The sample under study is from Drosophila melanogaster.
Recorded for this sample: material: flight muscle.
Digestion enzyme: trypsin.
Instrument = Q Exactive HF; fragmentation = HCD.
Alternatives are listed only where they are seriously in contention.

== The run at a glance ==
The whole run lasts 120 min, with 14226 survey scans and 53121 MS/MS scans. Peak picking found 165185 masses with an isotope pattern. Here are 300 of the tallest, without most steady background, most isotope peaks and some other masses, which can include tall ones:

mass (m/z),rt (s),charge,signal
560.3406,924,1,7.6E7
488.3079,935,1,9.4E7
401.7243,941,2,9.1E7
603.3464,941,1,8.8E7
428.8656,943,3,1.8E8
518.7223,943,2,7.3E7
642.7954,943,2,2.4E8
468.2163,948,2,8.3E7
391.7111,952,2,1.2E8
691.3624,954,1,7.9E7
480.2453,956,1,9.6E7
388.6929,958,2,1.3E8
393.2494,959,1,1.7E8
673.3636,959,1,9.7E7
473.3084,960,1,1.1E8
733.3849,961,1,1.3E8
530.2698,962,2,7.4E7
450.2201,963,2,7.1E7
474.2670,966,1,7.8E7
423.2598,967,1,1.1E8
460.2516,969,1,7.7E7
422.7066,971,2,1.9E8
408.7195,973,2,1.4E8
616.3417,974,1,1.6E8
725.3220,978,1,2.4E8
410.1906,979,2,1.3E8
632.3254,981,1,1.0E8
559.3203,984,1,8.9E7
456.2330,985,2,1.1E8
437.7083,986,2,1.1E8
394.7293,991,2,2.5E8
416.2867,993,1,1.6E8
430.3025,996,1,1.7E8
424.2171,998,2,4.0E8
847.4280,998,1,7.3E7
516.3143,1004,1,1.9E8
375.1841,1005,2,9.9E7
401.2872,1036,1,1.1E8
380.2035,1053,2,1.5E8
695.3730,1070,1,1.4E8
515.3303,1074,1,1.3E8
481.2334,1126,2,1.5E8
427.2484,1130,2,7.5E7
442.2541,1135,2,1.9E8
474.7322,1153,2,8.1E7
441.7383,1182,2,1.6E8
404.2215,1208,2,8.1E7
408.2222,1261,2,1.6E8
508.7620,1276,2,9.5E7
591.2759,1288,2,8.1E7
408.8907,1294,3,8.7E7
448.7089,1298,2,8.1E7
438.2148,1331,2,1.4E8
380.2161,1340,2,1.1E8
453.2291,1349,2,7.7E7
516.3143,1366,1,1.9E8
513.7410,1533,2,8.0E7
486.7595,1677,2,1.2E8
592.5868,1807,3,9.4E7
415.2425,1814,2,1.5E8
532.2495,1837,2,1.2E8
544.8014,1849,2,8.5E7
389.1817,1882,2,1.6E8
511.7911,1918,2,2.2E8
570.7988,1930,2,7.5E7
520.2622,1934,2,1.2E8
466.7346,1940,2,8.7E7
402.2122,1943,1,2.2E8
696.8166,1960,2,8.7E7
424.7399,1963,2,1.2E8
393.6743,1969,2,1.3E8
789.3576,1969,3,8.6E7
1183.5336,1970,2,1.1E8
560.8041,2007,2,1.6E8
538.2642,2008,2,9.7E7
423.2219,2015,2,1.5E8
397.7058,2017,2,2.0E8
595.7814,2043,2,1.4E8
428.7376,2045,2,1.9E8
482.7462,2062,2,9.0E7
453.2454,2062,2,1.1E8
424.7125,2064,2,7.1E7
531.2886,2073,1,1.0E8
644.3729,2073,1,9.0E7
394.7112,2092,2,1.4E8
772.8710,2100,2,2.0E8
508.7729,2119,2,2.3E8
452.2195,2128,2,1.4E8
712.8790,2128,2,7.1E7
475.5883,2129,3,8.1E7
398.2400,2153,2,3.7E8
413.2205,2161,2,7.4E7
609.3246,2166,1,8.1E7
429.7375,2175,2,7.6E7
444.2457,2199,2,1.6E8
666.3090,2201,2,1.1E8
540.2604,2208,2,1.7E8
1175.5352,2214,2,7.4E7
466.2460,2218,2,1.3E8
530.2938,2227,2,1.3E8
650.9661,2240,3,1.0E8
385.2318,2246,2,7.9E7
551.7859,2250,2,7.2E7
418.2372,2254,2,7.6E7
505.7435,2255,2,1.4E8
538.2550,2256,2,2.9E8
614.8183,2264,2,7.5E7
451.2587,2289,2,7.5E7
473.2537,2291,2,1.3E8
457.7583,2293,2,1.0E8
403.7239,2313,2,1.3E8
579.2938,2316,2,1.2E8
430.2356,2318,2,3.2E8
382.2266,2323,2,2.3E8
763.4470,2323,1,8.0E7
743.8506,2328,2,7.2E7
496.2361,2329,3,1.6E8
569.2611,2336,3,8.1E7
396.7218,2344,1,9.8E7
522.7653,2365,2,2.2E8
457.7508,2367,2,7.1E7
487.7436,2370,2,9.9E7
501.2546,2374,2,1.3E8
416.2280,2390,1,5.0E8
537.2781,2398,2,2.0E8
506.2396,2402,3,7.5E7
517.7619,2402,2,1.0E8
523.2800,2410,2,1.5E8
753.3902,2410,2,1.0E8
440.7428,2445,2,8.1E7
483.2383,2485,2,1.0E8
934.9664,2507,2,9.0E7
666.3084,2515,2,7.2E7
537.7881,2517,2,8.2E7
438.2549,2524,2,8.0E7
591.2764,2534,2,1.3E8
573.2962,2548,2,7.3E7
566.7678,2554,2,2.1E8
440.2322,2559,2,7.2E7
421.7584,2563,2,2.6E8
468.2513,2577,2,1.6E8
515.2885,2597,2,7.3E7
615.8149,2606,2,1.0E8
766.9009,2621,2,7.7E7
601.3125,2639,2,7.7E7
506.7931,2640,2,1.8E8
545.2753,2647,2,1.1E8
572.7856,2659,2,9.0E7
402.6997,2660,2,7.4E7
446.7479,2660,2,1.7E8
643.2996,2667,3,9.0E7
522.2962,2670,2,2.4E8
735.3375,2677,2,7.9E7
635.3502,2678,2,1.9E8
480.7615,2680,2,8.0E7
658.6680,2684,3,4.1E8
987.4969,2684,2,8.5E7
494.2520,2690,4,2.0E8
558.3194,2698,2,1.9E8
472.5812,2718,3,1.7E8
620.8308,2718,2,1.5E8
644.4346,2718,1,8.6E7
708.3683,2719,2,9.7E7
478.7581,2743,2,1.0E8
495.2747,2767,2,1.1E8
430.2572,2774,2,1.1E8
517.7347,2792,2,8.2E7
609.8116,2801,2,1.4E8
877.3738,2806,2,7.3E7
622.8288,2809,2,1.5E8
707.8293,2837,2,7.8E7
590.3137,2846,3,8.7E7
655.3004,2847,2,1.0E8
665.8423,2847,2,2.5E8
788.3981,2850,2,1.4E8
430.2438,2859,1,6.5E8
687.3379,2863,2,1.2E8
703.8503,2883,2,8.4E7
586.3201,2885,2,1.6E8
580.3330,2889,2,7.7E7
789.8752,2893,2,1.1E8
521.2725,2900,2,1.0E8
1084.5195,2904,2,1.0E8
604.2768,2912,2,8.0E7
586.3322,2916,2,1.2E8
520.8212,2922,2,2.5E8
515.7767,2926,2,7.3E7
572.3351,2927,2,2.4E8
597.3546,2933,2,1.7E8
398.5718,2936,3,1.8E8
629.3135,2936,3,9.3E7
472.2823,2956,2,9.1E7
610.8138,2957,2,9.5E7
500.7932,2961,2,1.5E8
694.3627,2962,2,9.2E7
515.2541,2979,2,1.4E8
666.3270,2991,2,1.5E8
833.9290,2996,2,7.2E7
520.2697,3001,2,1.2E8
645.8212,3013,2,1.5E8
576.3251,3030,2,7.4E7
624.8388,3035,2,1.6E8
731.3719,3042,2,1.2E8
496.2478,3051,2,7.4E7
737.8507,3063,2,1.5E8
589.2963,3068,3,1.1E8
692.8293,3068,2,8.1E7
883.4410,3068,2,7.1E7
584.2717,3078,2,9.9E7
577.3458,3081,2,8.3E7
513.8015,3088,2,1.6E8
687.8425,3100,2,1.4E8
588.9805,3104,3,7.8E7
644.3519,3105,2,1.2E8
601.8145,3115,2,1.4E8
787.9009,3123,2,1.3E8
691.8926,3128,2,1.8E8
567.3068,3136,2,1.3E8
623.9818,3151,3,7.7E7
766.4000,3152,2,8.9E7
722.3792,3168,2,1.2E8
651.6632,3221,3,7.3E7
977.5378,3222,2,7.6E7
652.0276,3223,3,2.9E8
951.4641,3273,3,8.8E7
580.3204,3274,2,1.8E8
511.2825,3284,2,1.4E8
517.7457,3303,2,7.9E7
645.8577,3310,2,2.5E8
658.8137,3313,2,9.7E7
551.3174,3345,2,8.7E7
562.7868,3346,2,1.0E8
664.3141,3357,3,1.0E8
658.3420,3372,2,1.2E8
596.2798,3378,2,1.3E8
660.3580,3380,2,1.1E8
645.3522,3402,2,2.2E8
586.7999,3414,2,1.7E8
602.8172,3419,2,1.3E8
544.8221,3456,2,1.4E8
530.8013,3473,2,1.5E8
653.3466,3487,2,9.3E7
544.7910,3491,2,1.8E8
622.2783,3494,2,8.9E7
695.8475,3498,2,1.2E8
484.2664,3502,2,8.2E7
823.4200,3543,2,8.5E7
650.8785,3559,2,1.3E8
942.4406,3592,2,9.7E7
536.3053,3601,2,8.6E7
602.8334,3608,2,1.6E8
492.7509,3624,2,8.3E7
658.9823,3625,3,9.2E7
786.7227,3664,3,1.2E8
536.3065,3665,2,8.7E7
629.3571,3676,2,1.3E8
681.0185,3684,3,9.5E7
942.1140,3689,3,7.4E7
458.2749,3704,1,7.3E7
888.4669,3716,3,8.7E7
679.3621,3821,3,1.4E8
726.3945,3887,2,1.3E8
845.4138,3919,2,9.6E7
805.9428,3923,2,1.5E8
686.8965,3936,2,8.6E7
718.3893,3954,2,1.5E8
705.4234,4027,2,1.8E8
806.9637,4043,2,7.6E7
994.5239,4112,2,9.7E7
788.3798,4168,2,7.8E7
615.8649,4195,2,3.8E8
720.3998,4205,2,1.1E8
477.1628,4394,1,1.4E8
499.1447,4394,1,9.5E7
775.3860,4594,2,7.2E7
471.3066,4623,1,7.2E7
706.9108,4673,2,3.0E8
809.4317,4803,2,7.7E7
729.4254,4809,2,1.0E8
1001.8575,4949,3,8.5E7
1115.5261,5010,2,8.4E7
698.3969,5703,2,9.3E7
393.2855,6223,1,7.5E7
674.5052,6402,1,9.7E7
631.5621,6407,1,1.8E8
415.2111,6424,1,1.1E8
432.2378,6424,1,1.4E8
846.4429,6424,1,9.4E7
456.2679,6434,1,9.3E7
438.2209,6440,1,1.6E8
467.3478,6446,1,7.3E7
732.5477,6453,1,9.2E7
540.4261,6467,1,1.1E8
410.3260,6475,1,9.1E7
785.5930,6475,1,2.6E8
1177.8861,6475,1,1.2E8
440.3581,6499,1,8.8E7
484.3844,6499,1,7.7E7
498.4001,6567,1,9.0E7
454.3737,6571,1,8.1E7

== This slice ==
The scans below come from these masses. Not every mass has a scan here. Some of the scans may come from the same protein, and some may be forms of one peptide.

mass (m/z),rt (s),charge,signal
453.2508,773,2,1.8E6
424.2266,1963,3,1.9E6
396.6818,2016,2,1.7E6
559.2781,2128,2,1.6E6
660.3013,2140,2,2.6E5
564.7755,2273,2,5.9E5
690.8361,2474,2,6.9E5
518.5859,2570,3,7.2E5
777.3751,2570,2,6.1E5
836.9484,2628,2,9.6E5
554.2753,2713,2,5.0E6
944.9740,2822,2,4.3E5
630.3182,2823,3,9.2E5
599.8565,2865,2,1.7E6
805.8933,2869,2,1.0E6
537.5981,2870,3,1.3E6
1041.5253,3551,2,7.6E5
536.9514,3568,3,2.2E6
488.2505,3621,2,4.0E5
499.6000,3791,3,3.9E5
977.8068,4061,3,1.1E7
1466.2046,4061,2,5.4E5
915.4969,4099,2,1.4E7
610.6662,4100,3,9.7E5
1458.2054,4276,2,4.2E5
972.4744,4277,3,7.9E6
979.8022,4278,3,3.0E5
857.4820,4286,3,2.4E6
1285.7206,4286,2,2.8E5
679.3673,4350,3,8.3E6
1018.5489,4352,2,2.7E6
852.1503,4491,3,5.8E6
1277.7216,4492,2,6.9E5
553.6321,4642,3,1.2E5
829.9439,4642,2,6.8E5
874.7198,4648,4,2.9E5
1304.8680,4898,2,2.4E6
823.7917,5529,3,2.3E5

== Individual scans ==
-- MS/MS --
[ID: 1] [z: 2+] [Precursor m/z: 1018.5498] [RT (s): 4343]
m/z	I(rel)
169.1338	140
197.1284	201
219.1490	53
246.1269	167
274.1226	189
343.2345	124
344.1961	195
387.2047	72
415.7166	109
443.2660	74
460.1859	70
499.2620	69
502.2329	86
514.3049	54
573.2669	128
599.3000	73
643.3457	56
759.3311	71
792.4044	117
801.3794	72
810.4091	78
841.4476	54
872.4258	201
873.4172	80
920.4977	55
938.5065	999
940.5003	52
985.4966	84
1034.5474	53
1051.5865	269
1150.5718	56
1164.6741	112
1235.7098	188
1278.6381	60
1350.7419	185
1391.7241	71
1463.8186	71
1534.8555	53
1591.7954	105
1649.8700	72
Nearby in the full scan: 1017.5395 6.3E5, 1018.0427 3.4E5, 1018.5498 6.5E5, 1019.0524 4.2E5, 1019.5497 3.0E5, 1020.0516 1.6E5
Annotation: 841.45: y7; 938.51: y8 +P; 1051.59: y9 +L; 1164.67: y10 +I; 1235.71: y11 +A; 1350.74: y12 +D; 1463.82: y13 +L; 1534.86: y14 +A; 1649.87: y15 +D; 274.12: b2 +C(+57.02)L; 387.20: b3 +I; 502.23: b4 +D; 573.27: b5 +A; 801.38: b7 +LD; 872.43: b8 +A; 985.50: b9 +I; 920.50: y8-H2O; 1034.55: y9-NH3; 246.13: a2
ID: C(+57.02)LIDALDAILPPQRPTDK
Confidence in the match: 0.99

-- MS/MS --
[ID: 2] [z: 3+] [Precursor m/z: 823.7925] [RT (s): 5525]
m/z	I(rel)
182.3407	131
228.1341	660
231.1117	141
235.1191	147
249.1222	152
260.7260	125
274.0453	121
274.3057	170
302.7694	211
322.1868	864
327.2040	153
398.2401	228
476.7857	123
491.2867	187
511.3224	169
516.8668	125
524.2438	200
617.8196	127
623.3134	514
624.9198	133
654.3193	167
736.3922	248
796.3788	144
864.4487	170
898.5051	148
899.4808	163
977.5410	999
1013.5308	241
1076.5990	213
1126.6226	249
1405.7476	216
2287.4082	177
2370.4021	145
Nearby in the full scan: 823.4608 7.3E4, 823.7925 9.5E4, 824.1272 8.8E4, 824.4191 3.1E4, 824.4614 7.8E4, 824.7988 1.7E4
Annotation: 322.19: y2 +FR; 524.24: y4 +SD; 623.31: y5 +V; 736.39: y6 +L; 864.45: y7 +Q; 977.54: y8 +L; 1076.60: y9 +V; 1405.75: y12 +SNQ; 228.13: b2 +LN; 327.20: b3 +V; 398.24: b4 +A; 511.32: b5 +I
ID: LNVAIEVNPISNQVLQLVSDFR selected as M+1
Confidence in the match: 0.98

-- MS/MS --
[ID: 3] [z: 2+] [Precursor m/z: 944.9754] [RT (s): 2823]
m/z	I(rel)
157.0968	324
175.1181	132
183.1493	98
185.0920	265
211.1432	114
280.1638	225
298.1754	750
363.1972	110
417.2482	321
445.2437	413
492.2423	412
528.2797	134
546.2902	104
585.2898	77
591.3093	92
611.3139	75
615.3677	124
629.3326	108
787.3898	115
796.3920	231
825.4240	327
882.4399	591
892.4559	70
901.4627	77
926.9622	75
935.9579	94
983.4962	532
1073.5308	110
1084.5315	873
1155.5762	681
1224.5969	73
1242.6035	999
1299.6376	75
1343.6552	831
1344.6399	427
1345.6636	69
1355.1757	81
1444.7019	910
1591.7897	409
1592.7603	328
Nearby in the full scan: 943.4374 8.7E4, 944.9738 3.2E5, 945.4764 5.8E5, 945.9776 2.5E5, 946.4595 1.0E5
Annotation: 175.12: y1 +R; 363.20: y3 +ST; 492.24: y4 +E; 591.31: y5 +V; 825.42: y7 +PH; 882.44: y8 +G; 983.50: y9 +T; 1084.53: y10 +T; 1155.58: y11 +A; 1242.60: y12 +S; 1343.66: y13 +T; 1444.70: y14 +T; 1591.79: y15 +F; 796.39: y15++; 901.46: y17++ +PL; 185.09: b2 +SP; 298.18: b3 +L; 445.24: b4 +F; 546.29: b5 +T; 1224.60: y12-H2O; 892.46: y17-H2O++; 280.16: b3-H2O; 528.28: b5-H2O; 629.33: b6-H2O; 787.39: b8-H2O; 157.10: a2; 417.25: a4; 935.96: parent-H2O++; 183.15: internal-PL-CO; 211.14: internal-PL
ID: SPLFTTSATTGPHVESTR
Confidence in the match: 0.99

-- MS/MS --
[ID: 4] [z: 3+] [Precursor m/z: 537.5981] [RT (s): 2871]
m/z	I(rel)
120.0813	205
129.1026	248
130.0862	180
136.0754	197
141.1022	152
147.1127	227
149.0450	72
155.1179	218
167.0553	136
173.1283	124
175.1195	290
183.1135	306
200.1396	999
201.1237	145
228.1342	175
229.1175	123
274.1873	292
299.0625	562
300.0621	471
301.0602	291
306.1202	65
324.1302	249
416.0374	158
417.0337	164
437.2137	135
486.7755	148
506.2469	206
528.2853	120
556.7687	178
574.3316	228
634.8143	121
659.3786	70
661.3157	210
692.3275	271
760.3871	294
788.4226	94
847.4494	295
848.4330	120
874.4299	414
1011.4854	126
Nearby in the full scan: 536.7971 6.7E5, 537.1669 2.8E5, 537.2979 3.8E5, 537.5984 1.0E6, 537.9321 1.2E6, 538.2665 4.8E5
Annotation: 175.12: y1 +R; 274.19: y2 +V; 661.32: y5 +EEE; 760.39: y6 +V; 874.43: y7 +N; 1011.49: y8 +H; 506.25: y8++; 556.77: y9++ +T; 634.81: y11++ +GV; 692.33: y12++ +D; 228.13: b2 +NI; 200.14: a2
ID: NIDGVTHNVEEEVR
Confidence in the match: 0.99

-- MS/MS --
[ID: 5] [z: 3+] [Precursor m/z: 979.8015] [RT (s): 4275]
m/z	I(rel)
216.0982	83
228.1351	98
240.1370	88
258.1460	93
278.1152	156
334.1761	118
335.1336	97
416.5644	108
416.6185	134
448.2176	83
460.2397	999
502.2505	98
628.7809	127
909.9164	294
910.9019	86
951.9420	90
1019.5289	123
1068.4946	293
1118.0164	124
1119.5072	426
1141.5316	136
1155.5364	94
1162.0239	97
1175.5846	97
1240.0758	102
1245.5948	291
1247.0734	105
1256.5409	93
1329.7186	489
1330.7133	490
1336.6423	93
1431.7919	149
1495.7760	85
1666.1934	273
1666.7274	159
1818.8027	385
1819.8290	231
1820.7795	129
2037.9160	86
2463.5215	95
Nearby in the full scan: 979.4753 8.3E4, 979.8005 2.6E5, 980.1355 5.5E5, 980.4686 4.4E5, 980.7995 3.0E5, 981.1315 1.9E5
Annotation: none
ID: no confident match

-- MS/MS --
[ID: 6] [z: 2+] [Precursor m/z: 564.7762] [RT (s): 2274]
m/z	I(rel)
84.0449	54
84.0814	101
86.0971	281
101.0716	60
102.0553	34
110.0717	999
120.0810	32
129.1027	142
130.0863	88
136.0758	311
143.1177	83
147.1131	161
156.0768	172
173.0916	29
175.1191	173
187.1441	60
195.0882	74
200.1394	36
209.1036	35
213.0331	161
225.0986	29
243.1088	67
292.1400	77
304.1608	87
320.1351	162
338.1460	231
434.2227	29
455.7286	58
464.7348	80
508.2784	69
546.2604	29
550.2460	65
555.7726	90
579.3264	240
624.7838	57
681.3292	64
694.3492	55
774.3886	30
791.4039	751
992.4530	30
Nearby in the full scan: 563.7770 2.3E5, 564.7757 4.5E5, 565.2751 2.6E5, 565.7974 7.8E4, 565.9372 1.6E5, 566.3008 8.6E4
Annotation: 175.12: y1 +R; 579.33: y5; 694.35: y6 +D; 791.40: y7 +P; 464.73: y8++ +H; 338.15: b3 +EAH; 455.73: y8-H2O++; 320.14: b3-H2O; 102.06: a1; 173.09: a2; 555.77: parent-H2O++; 209.10: internal-AH; 84.04: E-H2O immonium; 86.10: L/I immonium; 110.07: H immonium; 120.08: F immonium
ID: EAHPDFIGSR
Confidence in the match: 0.99

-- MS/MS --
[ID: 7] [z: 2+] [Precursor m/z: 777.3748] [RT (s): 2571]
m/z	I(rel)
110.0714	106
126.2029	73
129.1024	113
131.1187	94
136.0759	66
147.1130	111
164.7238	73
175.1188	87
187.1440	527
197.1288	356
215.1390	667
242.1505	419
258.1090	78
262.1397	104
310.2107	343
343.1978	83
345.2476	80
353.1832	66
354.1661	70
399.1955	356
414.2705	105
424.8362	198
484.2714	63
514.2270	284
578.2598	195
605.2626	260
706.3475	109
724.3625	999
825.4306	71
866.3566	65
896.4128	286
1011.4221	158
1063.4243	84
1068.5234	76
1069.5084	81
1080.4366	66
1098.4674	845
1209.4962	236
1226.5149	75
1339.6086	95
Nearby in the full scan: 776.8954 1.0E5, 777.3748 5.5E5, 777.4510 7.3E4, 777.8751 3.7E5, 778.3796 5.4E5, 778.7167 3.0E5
Annotation: 147.11: y1 +K; 262.14: y2 +D; 399.20: y3 +H; 514.23: y4 +D; 724.36: y6 +PI; 896.41: y8 +GD; 1011.42: y9 +D; 1098.47: y10 +S; 1226.51: y11 +Q; 1339.61: y12 +I; 215.14: b2 +IT; 129.10: y1-H2O; 706.35: y6-H2O; 1209.50: y11-NH3; 605.26: y11-NH3++; 197.13: b2-H2O; 310.21: b3-H2O; 187.14: a2; 242.15: internal-IQ; 343.20: internal-TIQ; 578.26: internal-PIDHD; 110.07: H immonium
ID: ITIQSDGDPIDHDK
Confidence in the match: 0.99

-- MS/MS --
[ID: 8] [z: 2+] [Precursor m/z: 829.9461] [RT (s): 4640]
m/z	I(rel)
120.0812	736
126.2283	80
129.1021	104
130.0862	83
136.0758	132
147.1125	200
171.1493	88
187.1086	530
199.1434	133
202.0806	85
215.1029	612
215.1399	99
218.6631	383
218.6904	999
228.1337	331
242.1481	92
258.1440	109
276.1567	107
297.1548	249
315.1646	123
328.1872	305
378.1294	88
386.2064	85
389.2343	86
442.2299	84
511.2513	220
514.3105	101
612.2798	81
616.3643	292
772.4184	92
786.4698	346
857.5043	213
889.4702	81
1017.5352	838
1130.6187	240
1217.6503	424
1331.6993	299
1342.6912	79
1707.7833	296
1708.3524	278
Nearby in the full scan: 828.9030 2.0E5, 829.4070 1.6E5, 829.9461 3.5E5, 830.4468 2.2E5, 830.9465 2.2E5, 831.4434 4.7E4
Annotation: 147.11: y1 +K; 276.16: y2 +E; 389.23: y3 +I; 616.36: y5 +NL; 786.47: y7 +GL; 857.50: y8 +A; 1017.54: y9 +C(+57.02); 1130.62: y10 +I; 1217.65: y11 +S; 1331.70: y12 +N; 772.42: y14++ +VI; 215.10: b2 +DV; 328.19: b3 +I; 442.23: b4 +N; 129.10: y1-H2O; 130.09: y1-NH3; 258.14: y2-H2O; 511.25: b5-H2O; 187.11: a2; 202.08: internal-NS; 228.13: internal-IN; 242.15: internal-AGL; 297.15: internal-INS-H2O; 315.16: internal-INS
ID: DVINSIC(+57.02)AGLNLIEK
Confidence in the match: 0.99

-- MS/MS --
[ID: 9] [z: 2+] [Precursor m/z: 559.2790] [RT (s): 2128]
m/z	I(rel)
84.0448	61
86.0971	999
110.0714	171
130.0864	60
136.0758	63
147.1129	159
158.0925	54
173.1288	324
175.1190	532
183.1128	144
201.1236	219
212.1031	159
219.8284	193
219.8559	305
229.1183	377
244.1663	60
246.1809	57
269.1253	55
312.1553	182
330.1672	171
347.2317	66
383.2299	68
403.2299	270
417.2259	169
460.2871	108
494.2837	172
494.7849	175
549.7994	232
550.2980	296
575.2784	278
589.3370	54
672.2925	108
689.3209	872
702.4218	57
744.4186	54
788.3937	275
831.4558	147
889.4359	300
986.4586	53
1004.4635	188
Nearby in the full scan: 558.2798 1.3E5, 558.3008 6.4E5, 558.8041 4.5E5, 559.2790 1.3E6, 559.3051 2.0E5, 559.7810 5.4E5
Annotation: 175.12: y1 +R; 403.23: y3 +VE; 575.28: y5 +GD; 689.32: y6 +N; 788.39: y7 +V; 889.44: y8 +T; 1004.46: y9 +D; 229.12: b2 +ID; 330.17: b3 +T; 158.09: y1-NH3; 672.29: y6-NH3; 986.46: y9-H2O; 312.16: b3-H2O; 201.12: a2; 84.04: E-H2O immonium; 86.10: L/I immonium
ID: IDTVNGDVER
Confidence in the match: 0.99

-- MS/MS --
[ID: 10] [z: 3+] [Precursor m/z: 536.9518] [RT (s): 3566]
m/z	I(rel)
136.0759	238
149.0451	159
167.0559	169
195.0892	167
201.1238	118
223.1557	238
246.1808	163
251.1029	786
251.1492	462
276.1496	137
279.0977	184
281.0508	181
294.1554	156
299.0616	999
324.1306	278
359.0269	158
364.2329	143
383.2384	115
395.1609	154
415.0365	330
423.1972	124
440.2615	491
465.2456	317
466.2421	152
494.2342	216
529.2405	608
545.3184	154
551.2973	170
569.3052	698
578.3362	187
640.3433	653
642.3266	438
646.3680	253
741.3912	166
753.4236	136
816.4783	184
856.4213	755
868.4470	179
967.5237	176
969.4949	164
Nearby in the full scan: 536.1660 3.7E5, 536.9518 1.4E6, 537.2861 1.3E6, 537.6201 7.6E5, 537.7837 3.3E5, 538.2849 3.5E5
Annotation: 246.18: y2 +VK; 383.24: y3 +H; 440.26: y4 +G; 569.31: y5 +E; 640.34: y6 +A; 753.42: y7 +L; 868.45: y8 +D; 967.52: y9 +V; 279.10: b2 +DY; 529.24: b4 +IH; 642.33: b5 +I; 741.39: b6 +V; 856.42: b7 +D; 969.49: b8 +L; 551.30: y5-H2O; 276.15: y5-H2O++; 251.10: a2; 195.09: internal-GH; 223.16: internal-IH-CO; 251.15: internal-IH; 294.16: internal-GHV; 324.13: internal-EGH; 364.23: internal-IHI; 423.20: internal-EGHV; 465.25: internal-HIVD; 136.08: Y immonium
ID: DYIHIVDLAEGHVK
Confidence in the match: 0.99

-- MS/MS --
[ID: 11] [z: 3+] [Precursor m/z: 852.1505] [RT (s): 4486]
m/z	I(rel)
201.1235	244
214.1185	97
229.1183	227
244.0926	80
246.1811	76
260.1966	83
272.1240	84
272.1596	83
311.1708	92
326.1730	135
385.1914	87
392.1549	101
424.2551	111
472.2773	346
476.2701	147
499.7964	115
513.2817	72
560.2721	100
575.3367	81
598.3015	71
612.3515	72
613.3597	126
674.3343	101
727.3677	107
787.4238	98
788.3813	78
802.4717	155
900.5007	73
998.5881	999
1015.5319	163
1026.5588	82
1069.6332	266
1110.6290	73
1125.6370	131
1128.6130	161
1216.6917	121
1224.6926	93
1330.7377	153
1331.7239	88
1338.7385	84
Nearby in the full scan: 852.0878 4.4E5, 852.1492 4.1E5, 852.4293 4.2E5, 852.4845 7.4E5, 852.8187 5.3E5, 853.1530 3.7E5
Annotation: 246.18: y2 +VK; 476.27: y4 +TE; 575.34: y5 +V; 802.47: y7 +NL; 998.59: y9 +PV; 499.80: y9++; 1069.63: y10 +A; 1216.69: y11 +F; 1330.74: y12 +N; 229.12: b2 +VE; 613.36: b6; 1026.56: b10; 1125.64: b11 +V; 1224.69: b12 +V; 1338.74: b13 +N; 201.12: a2; 214.12: internal-VN; 272.16: internal-TGL; 311.17: internal-PVN; 385.19: internal-PGMV; 424.26: internal-PVNL; 598.30: internal-PGMVVN
ID: VETGLLKPGMVVNFAPVNLVTEVK
Confidence in the match: 0.99

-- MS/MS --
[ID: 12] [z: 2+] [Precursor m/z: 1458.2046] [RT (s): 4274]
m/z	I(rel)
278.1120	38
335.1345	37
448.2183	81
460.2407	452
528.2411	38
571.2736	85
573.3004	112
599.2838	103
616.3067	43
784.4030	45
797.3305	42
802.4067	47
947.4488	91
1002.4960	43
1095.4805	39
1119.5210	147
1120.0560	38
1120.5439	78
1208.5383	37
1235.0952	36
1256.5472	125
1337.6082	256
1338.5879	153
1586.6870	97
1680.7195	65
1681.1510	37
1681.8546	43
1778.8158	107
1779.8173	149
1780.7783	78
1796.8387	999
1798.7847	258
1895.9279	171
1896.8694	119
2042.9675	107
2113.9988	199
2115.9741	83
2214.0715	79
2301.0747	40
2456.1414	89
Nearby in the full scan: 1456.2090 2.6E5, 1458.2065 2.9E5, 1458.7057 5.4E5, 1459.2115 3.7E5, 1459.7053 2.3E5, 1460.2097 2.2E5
Annotation: 460.24: y4; 947.45: y8; 1256.55: y11 +HGD; 1586.69: y14 +SGW; 1796.84: y16 +PI; 2042.97: y18 +FV; 2114.00: y19 +A; 448.22: b4; 616.31: b6 +PA; 802.41: b8 +SV; 2214.07: b21; 2456.14: b23 +LE; 571.27: y5-H2O; 1778.82: y16-H2O; 1779.82: y16-NH3; 528.24: b5-NH3; 599.28: b6-NH3; 784.40: b8-H2O; 1002.50: b10-H2O; 278.11: internal-YN; 335.13: internal-GYN; 573.30: internal-PASVAF
ID: IGYNPASVAFVPISGWHGDNMLEPSEK
Confidence in the match: 0.90

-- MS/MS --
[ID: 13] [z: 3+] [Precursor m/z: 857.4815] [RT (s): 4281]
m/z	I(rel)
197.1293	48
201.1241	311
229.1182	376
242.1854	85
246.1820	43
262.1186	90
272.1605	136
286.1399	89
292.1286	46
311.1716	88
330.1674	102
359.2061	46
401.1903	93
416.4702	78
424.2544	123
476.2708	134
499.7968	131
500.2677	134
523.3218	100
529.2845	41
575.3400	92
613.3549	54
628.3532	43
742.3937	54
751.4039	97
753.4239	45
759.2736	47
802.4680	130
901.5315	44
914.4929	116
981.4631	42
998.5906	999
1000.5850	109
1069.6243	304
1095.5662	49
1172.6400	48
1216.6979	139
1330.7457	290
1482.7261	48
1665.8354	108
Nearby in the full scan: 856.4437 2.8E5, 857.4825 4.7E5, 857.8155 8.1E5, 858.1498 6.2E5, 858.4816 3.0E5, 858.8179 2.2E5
Against scan 11, this peptide measures about 15.99 Da heavier. The peaks in common include that scan's y4, y5, y7, y9, y9++, y10, y11 and y12.
Annotation: 246.18: y2 +VK; 476.27: y4 +TE; 575.34: y5 +V; 802.47: y7 +NL; 901.53: y8 +V; 998.59: y9 +P; 499.80: y9++; 1069.62: y10 +A; 1216.70: y11 +F; 1330.75: y12 +N; 229.12: b2 +VE; 330.17: b3 +T; 500.27: b5 +GL; 613.35: b6 +L; 751.40: b14++; 742.39: b14-H2O++; 201.12: a2; 197.13: internal-PV; 242.19: internal-LK; 262.12: internal-NF; 272.16: internal-TGL; 311.17: internal-PVN; 424.25: internal-PVNL; 523.32: internal-PVNLV
ID: VETGLLKPGM(+15.99)VVNFAPVNLVTEVK
Confidence in the match: 0.99

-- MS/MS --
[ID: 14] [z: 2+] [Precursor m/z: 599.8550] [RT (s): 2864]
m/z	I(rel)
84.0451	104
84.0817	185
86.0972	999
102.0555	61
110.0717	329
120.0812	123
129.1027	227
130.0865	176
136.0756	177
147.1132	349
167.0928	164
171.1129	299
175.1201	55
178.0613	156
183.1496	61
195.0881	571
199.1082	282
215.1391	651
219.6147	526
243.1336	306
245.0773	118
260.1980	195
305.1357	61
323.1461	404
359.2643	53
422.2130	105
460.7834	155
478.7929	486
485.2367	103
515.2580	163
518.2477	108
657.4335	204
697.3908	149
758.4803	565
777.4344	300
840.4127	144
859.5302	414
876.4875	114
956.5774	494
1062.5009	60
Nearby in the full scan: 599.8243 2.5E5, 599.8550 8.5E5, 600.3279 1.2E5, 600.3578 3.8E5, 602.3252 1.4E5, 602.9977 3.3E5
Annotation: 147.11: y1 +K; 260.20: y2 +L; 359.26: y3 +V; 657.43: y6 +GQI; 758.48: y7 +T; 859.53: y8 +T; 956.58: y9 +P; 478.79: y9++; 243.13: b2 +IE; 129.10: y1-H2O; 130.09: y1-NH3; 215.14: a2; 171.11: internal-PT-CO; 199.11: internal-PT; 485.24: internal-PTTGQ; 84.05: E-H2O immonium; 84.08: K-NH3 immonium; 86.10: L/I immonium; 102.06: E immonium
ID: IEPTTGQIVLK
Confidence in the match: 0.99

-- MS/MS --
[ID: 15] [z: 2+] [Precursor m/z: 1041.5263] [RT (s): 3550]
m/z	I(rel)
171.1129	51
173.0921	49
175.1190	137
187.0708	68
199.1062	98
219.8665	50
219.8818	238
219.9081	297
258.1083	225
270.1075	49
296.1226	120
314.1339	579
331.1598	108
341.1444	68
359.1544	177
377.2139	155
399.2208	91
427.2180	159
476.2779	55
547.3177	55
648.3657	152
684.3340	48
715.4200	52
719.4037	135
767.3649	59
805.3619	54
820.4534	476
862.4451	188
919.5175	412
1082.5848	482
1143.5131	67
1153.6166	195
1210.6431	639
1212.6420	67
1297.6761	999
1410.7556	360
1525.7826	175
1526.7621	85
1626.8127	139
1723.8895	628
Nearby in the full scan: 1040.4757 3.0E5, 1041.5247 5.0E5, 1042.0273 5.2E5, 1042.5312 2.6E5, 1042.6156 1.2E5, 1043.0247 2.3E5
Annotation: 175.12: y1 +R; 377.21: y3 +TT; 476.28: y4 +V; 547.32: y5 +A; 648.37: y6 +T; 719.40: y7 +A; 820.45: y8 +T; 919.52: y9 +V; 1082.58: y10 +Y; 1153.62: y11 +A; 1210.64: y12 +G; 1297.68: y13 +S; 1410.76: y14 +L; 1525.78: y15 +D; 1626.81: y16 +T; 1723.89: y17 +P; 862.45: y17++; 187.07: b2 +AD; 258.11: b3 +A; 359.15: b4 +T; 341.14: b4-H2O; 767.36: b8-H2O; 331.16: a4; 171.11: internal-AV; 173.09: internal-AT; 199.11: internal-TP; 296.12: internal-PTD-H2O; 314.13: internal-PTD; 427.22: internal-PTDL
ID: ADATPTDLSGAYVTATAVTTR
Confidence in the match: 0.99

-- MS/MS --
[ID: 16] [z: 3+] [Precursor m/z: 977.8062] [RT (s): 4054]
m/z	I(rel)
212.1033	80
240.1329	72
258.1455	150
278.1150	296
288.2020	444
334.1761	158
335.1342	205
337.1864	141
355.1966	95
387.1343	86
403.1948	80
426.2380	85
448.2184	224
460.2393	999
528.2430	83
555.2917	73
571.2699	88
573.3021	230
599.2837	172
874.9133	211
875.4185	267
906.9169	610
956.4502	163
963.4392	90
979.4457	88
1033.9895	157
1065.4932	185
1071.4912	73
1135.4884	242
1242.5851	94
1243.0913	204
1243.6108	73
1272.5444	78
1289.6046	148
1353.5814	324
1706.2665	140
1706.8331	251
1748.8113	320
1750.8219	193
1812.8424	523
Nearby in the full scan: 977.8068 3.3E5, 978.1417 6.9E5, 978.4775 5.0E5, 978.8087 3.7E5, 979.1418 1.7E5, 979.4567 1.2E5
Relative to scan 12, the neutral mass is about 16.00 Da heavier. Shared peaks include scan 12's b4 and y4. Moved by the same mass: scan 12's y8 to 963.44, y11 to 1272.54, y16 to 1812.84.
Annotation: 460.24: y4; 963.44: y8; 1135.49: y10 +GD; 1272.54: y11 +H; 1812.84: y16; 906.92: y16++; 956.45: y17++ +V; 1065.49: y19++ +AF; 1242.59: y23++; 334.18: b3 +IGY; 448.22: b4 +N; 258.15: y2-H2O; 571.27: y5-H2O; 1071.49: y10-CH4SO; 1748.81: y16-CH4SO; 874.91: y16-CH4SO++; 528.24: b5-NH3; 599.28: b6-NH3; 212.10: internal-NP; 278.12: internal-YN; 335.13: internal-GYN; 355.20: internal-PASV; 573.30: internal-PASVAF; 875.42: y16-CH4SO++ iso1; 1243.09: y23++ iso1
ID: IGYNPASVAFVPISGWHGDNM(+15.99)LEPSEK
Confidence in the match: 0.90

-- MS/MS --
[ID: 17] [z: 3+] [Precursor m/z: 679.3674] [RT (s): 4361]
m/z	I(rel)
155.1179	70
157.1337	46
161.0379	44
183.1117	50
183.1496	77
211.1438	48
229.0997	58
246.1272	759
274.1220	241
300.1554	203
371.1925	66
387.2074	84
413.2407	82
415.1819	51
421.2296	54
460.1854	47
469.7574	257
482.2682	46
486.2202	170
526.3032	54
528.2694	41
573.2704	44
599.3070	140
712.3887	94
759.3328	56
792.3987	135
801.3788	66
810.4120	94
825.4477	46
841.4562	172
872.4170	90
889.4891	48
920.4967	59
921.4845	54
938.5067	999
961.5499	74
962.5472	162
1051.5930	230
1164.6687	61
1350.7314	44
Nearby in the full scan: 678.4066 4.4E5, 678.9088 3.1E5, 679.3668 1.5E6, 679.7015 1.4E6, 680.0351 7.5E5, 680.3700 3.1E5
The same neutral mass as scan 1, at another charge and at about the same time. Shared peaks include that scan's b5, b7, b8, y7, y8, y9, y10 and y12.
Annotation: 841.46: y7; 421.23: y7++; 938.51: y8 +P; 469.76: y8++; 1051.59: y9 +L; 526.30: y9++; 1164.67: y10 +I; 1350.73: y12 +DA; 825.45: y15++ +DAL; 274.12: b2 +C(+57.02)L; 387.21: b3 +I; 573.27: b5 +DA; 801.38: b7 +LD; 872.42: b8 +A; 599.31: y5-NH3; 920.50: y8-H2O; 921.48: y8-NH3; 246.13: a2; 183.15: internal-LP-CO; 211.14: internal-LP; 300.16: internal-IDA; 371.19: internal-ALDA; 413.24: internal-LIDA; 415.18: internal-DALD
ID: C(+57.02)LIDALDAILPPQRPTDK
Confidence in the match: 0.99

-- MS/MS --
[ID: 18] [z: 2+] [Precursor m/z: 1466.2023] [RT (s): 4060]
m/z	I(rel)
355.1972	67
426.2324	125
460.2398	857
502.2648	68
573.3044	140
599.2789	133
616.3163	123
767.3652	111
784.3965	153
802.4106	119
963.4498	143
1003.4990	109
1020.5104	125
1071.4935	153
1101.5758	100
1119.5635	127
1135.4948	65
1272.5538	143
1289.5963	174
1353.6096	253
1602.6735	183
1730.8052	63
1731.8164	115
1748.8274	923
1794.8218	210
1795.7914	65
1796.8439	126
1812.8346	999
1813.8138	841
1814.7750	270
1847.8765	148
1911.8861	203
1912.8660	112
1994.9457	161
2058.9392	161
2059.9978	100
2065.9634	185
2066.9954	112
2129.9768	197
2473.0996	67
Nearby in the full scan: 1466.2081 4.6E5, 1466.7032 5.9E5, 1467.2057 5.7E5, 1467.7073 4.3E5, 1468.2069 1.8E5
The same neutral mass as scan 16, in a different charge state and at about the same time. The peaks in common include that scan's y4, y8, y10, y11 and y16.
Annotation: 460.24: y4; 963.45: y8; 1135.49: y10 +GD; 1272.55: y11 +H; 1602.67: y14 +SGW; 1812.83: y16 +PI; 1911.89: y17 +V; 2058.94: y18 +F; 2129.98: y19 +A; 616.32: b6; 802.41: b8 +SV; 1020.51: b10 +AF; 1119.56: b11 +V; 1071.49: y10-CH4SO; 1748.83: y16-CH4SO; 1794.82: y16-H2O; 1795.79: y16-NH3; 599.28: b6-NH3; 784.40: b8-H2O; 1003.50: b10-NH3; 1101.58: b11-H2O; 2065.96: b20-NH3; 355.20: internal-PASV; 426.23: internal-PASVA; 573.30: internal-PASVAF
ID: IGYNPASVAFVPISGWHGDNM(+15.99)LEPSEK
Confidence in the match: 0.90

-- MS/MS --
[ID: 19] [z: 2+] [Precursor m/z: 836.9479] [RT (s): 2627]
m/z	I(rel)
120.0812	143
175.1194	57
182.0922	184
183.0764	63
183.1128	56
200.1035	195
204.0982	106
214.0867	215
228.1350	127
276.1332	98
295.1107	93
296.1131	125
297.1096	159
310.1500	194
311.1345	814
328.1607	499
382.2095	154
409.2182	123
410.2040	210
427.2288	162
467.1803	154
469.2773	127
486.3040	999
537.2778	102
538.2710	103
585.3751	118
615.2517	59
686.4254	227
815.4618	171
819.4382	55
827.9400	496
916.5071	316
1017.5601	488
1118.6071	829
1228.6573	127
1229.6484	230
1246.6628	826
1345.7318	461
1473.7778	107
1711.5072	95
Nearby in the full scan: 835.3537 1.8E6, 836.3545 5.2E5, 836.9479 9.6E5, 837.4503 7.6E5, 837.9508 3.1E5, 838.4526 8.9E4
Annotation: 175.12: y1 +R; 486.30: y4 +PIT; 585.38: y5 +V; 686.43: y6 +T; 815.46: y7 +E; 916.51: y8 +T; 1017.56: y9 +T; 1118.61: y10 +T; 1246.66: y11 +Q; 1345.73: y12 +V; 1473.78: y13 +Q; 200.10: b2 +QA; 328.16: b3 +Q; 427.23: b4 +V; 469.28: y4-NH3; 1228.66: y11-H2O; 1229.65: y11-NH3; 182.09: b2-H2O; 183.08: b2-NH3; 310.15: b3-H2O; 311.13: b3-NH3; 409.22: b4-H2O; 410.20: b4-NH3; 537.28: b5-H2O; 538.27: b5-NH3; 827.94: parent-H2O++; 228.14: internal-QV
ID: QAQVQTTTETVPITR
Confidence in the match: 0.99

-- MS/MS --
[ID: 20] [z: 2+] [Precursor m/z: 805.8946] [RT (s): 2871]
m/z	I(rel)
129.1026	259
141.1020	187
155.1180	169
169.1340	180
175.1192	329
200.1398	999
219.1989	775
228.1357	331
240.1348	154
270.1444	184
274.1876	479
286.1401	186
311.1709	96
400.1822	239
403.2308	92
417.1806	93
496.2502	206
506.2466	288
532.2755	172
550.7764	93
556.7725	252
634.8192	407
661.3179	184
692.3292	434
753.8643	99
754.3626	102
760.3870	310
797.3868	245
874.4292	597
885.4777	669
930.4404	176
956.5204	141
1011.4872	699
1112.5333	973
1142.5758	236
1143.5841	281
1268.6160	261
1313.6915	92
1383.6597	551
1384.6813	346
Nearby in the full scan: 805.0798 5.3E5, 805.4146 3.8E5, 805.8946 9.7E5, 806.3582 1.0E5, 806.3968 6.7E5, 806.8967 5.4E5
Same neutral mass as scan 4, in a different charge state and at about the same time. Recurring here: scan 4's y5, y6, y7, y8, y8++, y9++, y11++ and y12++.
Annotation: 175.12: y1 +R; 274.19: y2 +V; 403.23: y3 +E; 532.28: y4 +E; 661.32: y5 +E; 760.39: y6 +V; 874.43: y7 +N; 1011.49: y8 +H; 506.25: y8++; 1112.53: y9 +T; 556.77: y9++; 1268.62: y11 +GV; 634.82: y11++; 1383.66: y12 +D; 692.33: y12++; 228.14: b2 +NI; 400.18: b4 +DG; 200.14: a2; 797.39: parent-NH3++; 286.14: internal-IDG
ID: NIDGVTHNVEEEVR
Confidence in the match: 0.99

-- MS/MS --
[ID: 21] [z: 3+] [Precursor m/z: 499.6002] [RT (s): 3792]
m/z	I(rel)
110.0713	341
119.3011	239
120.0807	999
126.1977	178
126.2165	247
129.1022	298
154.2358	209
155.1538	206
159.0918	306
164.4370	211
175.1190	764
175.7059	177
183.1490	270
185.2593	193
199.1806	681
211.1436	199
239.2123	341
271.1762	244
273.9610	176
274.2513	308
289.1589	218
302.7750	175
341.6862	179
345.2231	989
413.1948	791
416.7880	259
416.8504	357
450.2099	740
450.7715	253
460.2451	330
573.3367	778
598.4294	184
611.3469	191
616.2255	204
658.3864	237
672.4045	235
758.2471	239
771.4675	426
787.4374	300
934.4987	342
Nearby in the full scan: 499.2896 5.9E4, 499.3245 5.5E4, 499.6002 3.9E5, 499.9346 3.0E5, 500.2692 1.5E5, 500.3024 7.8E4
Annotation: 175.12: y1 +R; 345.22: y3 +GI; 573.34: y5 +LD; 672.40: y6 +V; 787.44: y7 +D; 934.50: y8 +F; 450.21: b4; 413.19: b7++ +IFD; 271.18: y2-NH3; 110.07: H immonium; 120.08: F immonium
ID: PSQHIFDVLDGIR
Confidence in the match: 0.99

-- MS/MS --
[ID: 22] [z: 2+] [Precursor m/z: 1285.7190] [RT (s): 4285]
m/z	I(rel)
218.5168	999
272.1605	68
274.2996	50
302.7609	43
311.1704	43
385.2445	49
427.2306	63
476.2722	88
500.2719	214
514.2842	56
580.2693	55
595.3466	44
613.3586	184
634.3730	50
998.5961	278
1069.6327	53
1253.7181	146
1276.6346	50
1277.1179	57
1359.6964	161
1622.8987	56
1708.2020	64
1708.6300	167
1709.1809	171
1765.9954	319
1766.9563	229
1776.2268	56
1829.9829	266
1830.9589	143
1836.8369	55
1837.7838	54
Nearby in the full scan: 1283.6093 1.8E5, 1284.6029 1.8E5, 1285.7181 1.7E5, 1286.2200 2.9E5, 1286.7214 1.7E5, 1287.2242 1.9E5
The same neutral mass as scan 13, in a different charge state and at about the same time. Recurring here: that scan's b5, b6, y4, y9 and y10.
Annotation: 476.27: y4; 998.60: y9; 1069.63: y10 +A; 1829.98: y17; 500.27: b5; 613.36: b6 +L; 1766.00: y17-CH4SO; 595.35: b6-H2O; 1253.72: parent-CH4SO++; 272.16: internal-TGL; 311.17: internal-PVN; 385.24: internal-TGLL
ID: VETGLLKPGM(+15.99)VVNFAPVNLVTEVK
Confidence in the match: 0.90

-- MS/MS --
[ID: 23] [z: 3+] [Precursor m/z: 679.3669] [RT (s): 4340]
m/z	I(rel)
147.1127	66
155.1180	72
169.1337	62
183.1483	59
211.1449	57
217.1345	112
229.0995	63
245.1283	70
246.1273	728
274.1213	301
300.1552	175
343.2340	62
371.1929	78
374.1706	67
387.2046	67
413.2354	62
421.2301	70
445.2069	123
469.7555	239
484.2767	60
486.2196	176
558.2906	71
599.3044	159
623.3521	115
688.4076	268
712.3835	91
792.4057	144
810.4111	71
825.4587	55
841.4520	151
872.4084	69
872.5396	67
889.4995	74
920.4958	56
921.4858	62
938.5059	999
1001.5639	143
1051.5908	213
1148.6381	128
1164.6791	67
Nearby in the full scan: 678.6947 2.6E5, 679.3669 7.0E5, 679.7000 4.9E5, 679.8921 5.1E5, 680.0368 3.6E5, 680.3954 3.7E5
Same precursor as scan 17 and at about the same time. Recurring here: scan 17's b3, b8, y7, y7++, y8, y8++, y9 and y10.
Annotation: 147.11: y1 +K; 841.45: y7; 421.23: y7++; 938.51: y8 +P; 469.76: y8++; 1051.59: y9 +L; 1164.68: y10 +I; 274.12: b2 +C(+57.02)L; 387.20: b3 +I; 872.41: b8; 920.50: y8-H2O; 921.49: y8-NH3; 246.13: a2; 183.15: internal-LP-CO; 211.14: internal-LP; 300.16: internal-IDA; 371.19: internal-ALDA
ID: C(+57.02)LIDALDAILPPQRPTDK
Confidence in the match: 0.90

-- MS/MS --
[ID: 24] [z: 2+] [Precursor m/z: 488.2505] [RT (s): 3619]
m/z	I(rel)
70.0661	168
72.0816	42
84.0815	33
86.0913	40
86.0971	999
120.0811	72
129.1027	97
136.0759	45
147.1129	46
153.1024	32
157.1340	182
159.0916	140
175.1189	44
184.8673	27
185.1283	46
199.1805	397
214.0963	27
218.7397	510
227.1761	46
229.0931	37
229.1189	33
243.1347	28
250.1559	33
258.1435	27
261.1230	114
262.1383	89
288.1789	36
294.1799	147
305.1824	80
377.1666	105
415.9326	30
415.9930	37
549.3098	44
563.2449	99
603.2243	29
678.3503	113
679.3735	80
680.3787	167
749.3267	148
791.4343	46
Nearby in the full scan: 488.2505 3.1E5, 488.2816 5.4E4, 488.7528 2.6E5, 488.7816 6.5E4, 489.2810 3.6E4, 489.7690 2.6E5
Annotation: 147.11: y1 +K; 262.14: y2 +D; 377.17: y3 +D; 563.24: y4 +W; 749.33: y5 +W; 227.18: b2 +LI; 129.10: y1-H2O; 199.18: a2; 603.22: internal-WWDD; 84.08: K-NH3 immonium; 86.10: L/I immonium; 159.09: W immonium
ID: LIWWDDK
Confidence in the match: 0.99

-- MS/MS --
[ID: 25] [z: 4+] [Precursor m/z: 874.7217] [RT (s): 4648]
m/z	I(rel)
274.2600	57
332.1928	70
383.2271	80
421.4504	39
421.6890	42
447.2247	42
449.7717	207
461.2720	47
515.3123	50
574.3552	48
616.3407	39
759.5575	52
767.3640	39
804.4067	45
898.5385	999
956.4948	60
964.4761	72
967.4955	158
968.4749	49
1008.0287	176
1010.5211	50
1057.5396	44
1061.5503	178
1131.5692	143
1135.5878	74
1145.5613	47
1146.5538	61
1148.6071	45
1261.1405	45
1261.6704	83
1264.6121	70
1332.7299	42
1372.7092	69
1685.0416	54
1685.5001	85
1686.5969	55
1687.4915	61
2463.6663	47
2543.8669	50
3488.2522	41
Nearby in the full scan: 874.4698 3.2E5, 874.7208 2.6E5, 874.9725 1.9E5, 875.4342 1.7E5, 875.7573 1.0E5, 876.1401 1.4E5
Annotation: none
ID: none found

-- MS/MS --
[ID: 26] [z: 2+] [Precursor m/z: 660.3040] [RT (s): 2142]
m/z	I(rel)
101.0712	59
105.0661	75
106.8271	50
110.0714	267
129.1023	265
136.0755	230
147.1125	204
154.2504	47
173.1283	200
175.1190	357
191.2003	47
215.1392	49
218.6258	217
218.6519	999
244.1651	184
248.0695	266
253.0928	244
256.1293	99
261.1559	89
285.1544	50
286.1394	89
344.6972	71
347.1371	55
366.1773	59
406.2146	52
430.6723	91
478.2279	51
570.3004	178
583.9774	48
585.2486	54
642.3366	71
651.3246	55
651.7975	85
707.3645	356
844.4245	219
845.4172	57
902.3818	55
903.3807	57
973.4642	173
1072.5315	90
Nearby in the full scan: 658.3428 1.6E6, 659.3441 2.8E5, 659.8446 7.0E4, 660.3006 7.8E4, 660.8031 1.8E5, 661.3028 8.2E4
Annotation: 175.12: y1 +R; 570.30: y4 +TFF; 707.36: y5 +H; 844.42: y6 +H; 973.46: y7 +E; 1072.53: y8 +V; 248.07: b2 +SC(+57.02); 347.14: b3 +V; 478.23: y7-H2O++; 651.80: parent-NH3++; 366.18: internal-VEH; 110.07: H immonium
ID: SC(+57.02)VEHHTFFR
Confidence in the match: 0.99

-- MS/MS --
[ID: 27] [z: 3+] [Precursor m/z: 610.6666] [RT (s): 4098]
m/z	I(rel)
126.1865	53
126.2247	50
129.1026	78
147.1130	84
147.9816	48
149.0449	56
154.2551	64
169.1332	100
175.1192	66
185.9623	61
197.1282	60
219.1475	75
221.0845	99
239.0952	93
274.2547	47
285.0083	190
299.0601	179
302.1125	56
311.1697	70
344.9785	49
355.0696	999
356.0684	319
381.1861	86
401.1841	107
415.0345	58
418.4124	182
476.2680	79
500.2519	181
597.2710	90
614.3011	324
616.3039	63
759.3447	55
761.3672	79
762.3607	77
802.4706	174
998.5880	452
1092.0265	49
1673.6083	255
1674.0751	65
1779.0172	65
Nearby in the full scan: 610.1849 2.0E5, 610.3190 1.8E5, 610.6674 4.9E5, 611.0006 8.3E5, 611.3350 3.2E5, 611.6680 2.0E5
Compared with scan 13, this peptide measures about 740.44 Da lighter. Recurring here: that scan's y4, y7 and y9.
Annotation: 147.11: y1 +K; 476.27: y4 +TEV; 802.47: y7 +NLV; 998.59: y9 +PV; 302.11: b3 +PGM(+15.99); 401.18: b4 +V; 500.25: b5 +V; 614.30: b6 +N; 761.37: b7 +F; 129.10: y1-H2O; 597.27: b6-NH3; 311.17: internal-PVN
ID: PGM(+15.99)VVNFAPVNLVTEVK
Confidence in the match: 0.90
Not ruled out: P(+15.99)GMVVNFAPVNLVTEVK (0.10)
Same sequence; the site is what is uncertain.

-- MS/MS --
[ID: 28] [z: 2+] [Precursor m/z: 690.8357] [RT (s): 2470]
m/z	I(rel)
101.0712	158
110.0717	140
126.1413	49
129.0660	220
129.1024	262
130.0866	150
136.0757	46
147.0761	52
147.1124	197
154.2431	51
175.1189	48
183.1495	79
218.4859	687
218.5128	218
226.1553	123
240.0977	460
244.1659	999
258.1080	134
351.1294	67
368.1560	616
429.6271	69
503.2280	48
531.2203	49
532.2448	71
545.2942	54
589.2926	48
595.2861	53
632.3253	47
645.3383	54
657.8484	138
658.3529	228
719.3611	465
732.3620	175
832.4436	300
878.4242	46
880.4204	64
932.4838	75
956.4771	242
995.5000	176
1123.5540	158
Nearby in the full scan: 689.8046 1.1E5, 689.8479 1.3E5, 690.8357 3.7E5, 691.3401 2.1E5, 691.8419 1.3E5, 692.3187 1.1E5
Annotation: 147.11: y1 +K; 244.17: y2 +P; 545.29: y5 +SVD; 632.33: y6 +S; 719.36: y7 +S; 832.44: y8 +I; 995.50: y9 +Y; 1123.55: y10 +Q; 258.11: b2 +EQ; 129.10: y1-H2O; 130.09: y1-NH3; 226.16: y2-H2O; 240.10: b2-H2O; 368.16: b3-H2O; 531.22: b4-H2O; 101.07: Q immonium; 136.08: Y immonium
ID: EQQYISSSVDPK
Confidence in the match: 0.99

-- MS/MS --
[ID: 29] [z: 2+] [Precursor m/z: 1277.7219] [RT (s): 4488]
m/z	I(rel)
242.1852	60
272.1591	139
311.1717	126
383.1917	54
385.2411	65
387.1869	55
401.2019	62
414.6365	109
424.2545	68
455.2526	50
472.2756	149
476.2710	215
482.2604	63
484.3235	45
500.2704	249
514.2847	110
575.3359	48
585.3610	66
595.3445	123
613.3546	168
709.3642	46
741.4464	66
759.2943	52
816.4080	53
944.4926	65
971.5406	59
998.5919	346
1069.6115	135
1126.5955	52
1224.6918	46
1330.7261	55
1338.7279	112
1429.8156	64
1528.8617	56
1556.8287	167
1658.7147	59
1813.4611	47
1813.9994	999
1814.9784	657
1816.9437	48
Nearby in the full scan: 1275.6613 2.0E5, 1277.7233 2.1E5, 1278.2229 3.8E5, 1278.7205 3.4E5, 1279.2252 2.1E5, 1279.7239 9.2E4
Same neutral mass as scan 11, in a different charge state and at about the same time. Shared peaks include that scan's b6, b12, b13, y4, y5, y9, y10 and y12.
Annotation: 476.27: y4; 575.34: y5 +V; 998.59: y9; 1069.61: y10 +A; 1330.73: y12 +NF; 1429.82: y13 +V; 1528.86: y14 +V; 1814.00: y17 +PGM; 971.54: y18++ +K; 387.19: b4; 500.27: b5 +L; 613.35: b6 +L; 741.45: b7 +K; 1224.69: b12; 1338.73: b13 +N; 1556.83: b15 +FA; 482.26: b5-H2O; 595.34: b6-H2O; 472.28: a5; 585.36: a6; 242.19: internal-LK; 272.16: internal-TGL; 311.17: internal-PVN; 385.24: internal-TGLL; 401.20: internal-ETGL; 424.25: internal-PVNL
ID: VETGLLKPGMVVNFAPVNLVTEVK
Confidence in the match: 0.99

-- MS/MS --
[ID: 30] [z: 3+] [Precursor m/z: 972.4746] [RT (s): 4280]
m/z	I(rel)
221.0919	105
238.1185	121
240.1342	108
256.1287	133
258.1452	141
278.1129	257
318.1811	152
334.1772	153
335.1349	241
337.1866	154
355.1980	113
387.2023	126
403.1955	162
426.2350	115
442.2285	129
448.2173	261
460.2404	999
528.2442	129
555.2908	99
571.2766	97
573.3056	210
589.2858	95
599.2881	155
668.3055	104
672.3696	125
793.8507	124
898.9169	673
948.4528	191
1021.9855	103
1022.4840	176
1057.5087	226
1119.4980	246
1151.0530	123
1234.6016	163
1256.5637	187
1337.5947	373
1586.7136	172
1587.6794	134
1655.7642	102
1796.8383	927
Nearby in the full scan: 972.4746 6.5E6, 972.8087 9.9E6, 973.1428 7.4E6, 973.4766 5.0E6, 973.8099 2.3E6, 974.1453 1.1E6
Same neutral mass as scan 12, at another charge and at about the same time. Recurring here: scan 12's b4, y4, y11, y14 and y16.
Annotation: 460.24: y4; 589.29: y5 +E; 1119.50: y10; 1256.56: y11 +H; 1586.71: y14 +SGW; 793.85: y14++; 1796.84: y16 +PI; 898.92: y16++; 948.45: y17++ +V; 1021.99: y18++ +F; 1057.51: y19++ +A; 1234.60: y23++; 334.18: b3 +IGY; 448.22: b4 +N; 258.15: y2-H2O; 442.23: y4-H2O; 571.28: y5-H2O; 528.24: b5-NH3; 599.29: b6-NH3; 221.09: internal-GY; 238.12: internal-PAS-H2O; 256.13: internal-PAS; 278.11: internal-YN; 318.18: internal-VAF; 335.13: internal-GYN; 355.20: internal-PASV; 426.24: internal-PASVA; 573.31: internal-PASVAF; 1022.48: y18++ iso1
ID: IGYNPASVAFVPISGWHGDNMLEPSEK
Confidence in the match: 0.90

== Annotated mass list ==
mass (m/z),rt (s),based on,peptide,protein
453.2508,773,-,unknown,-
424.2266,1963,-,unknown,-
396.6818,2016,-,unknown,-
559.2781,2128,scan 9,IDTVNGDVER,cora
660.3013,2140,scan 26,SC(+57.02)VEHHTFFR,cora
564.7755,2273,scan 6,EAHPDFIGSR,Adgf-A
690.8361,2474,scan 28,EQQYISSSVDPK,cora
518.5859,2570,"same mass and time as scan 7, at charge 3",ITIQSDGDPIDHDK,cora
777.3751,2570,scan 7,ITIQSDGDPIDHDK,cora
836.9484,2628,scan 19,QAQVQTTTETVPITR,cora
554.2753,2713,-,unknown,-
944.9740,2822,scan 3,SPLFTTSATTGPHVESTR,cora
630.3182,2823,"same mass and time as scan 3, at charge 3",SPLFTTSATTGPHVESTR,cora
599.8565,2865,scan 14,IEPTTGQIVLK,cora
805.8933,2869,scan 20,NIDGVTHNVEEEVR,cora
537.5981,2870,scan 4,NIDGVTHNVEEEVR,cora
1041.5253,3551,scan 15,ADATPTDLSGAYVTATAVTTR,cora
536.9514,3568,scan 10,DYIHIVDLAEGHVK,Gale
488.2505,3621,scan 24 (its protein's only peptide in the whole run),LIWWDDK,CG4666 (rests on one peptide)
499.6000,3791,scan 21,PSQHIFDVLDGIR,Adgf-A
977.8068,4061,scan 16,IGYNPASVAFVPISGWHGDNM(+15.99)LEPSEK,eEF1alpha2
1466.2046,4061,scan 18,IGYNPASVAFVPISGWHGDNM(+15.99)LEPSEK,eEF1alpha2
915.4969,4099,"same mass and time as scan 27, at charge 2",PGM(+15.99)VVNFAPVNLVTEVK (site uncertain),eEF1alpha2
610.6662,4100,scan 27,PGM(+15.99)VVNFAPVNLVTEVK (site uncertain),eEF1alpha2
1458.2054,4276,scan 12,IGYNPASVAFVPISGWHGDNMLEPSEK,eEF1alpha2
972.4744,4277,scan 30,IGYNPASVAFVPISGWHGDNMLEPSEK,eEF1alpha2
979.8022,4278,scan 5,unknown,-
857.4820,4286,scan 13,VETGLLKPGM(+15.99)VVNFAPVNLVTEVK,eEF1alpha2
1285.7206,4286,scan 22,VETGLLKPGM(+15.99)VVNFAPVNLVTEVK,eEF1alpha2
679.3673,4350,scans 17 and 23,C(+57.02)LIDALDAILPPQRPTDK,eEF1alpha2
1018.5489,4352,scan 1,C(+57.02)LIDALDAILPPQRPTDK,eEF1alpha2
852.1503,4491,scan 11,VETGLLKPGMVVNFAPVNLVTEVK,eEF1alpha2
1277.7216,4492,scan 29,VETGLLKPGMVVNFAPVNLVTEVK,eEF1alpha2
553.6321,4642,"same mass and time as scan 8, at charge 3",DVINSIC(+57.02)AGLNLIEK,cora
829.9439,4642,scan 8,DVINSIC(+57.02)AGLNLIEK,cora
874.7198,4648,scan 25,unknown,-
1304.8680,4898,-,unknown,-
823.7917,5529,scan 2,LNVAIEVNPISNQVLQLVSDFR selected as M+1,Adgf-A

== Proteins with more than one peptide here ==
- Scans 1, 11, 12, 13, 16, 17, 18, 22, 23, 27, 29 and 30: 4 peptides of Elongation factor 1-alpha 2 (eEF1alpha2, P05303). These scans cover residues 181-207, 227-244 and 267-290 of its 462 residues.
- Scans 2, 6 and 21: 3 peptides of Adenosine deaminase (Adgf-A, Q9VVK5). These scans cover residues 119-131, 311-320 and 431-452 of its 553 residues.
- Scans 3, 4, 7, 8, 9, 14, 15, 19, 20, 26 and 28: 10 peptides of Protein 4.1 homolog (cora, Q9V8R9). These scans cover residues 56-70, 302-311, 905-914, 1064-1074, 1142-1153, 1365-1379, 1452-1465, 1481-1501, 1590-1607 and 1657-1670 of its 1698 residues.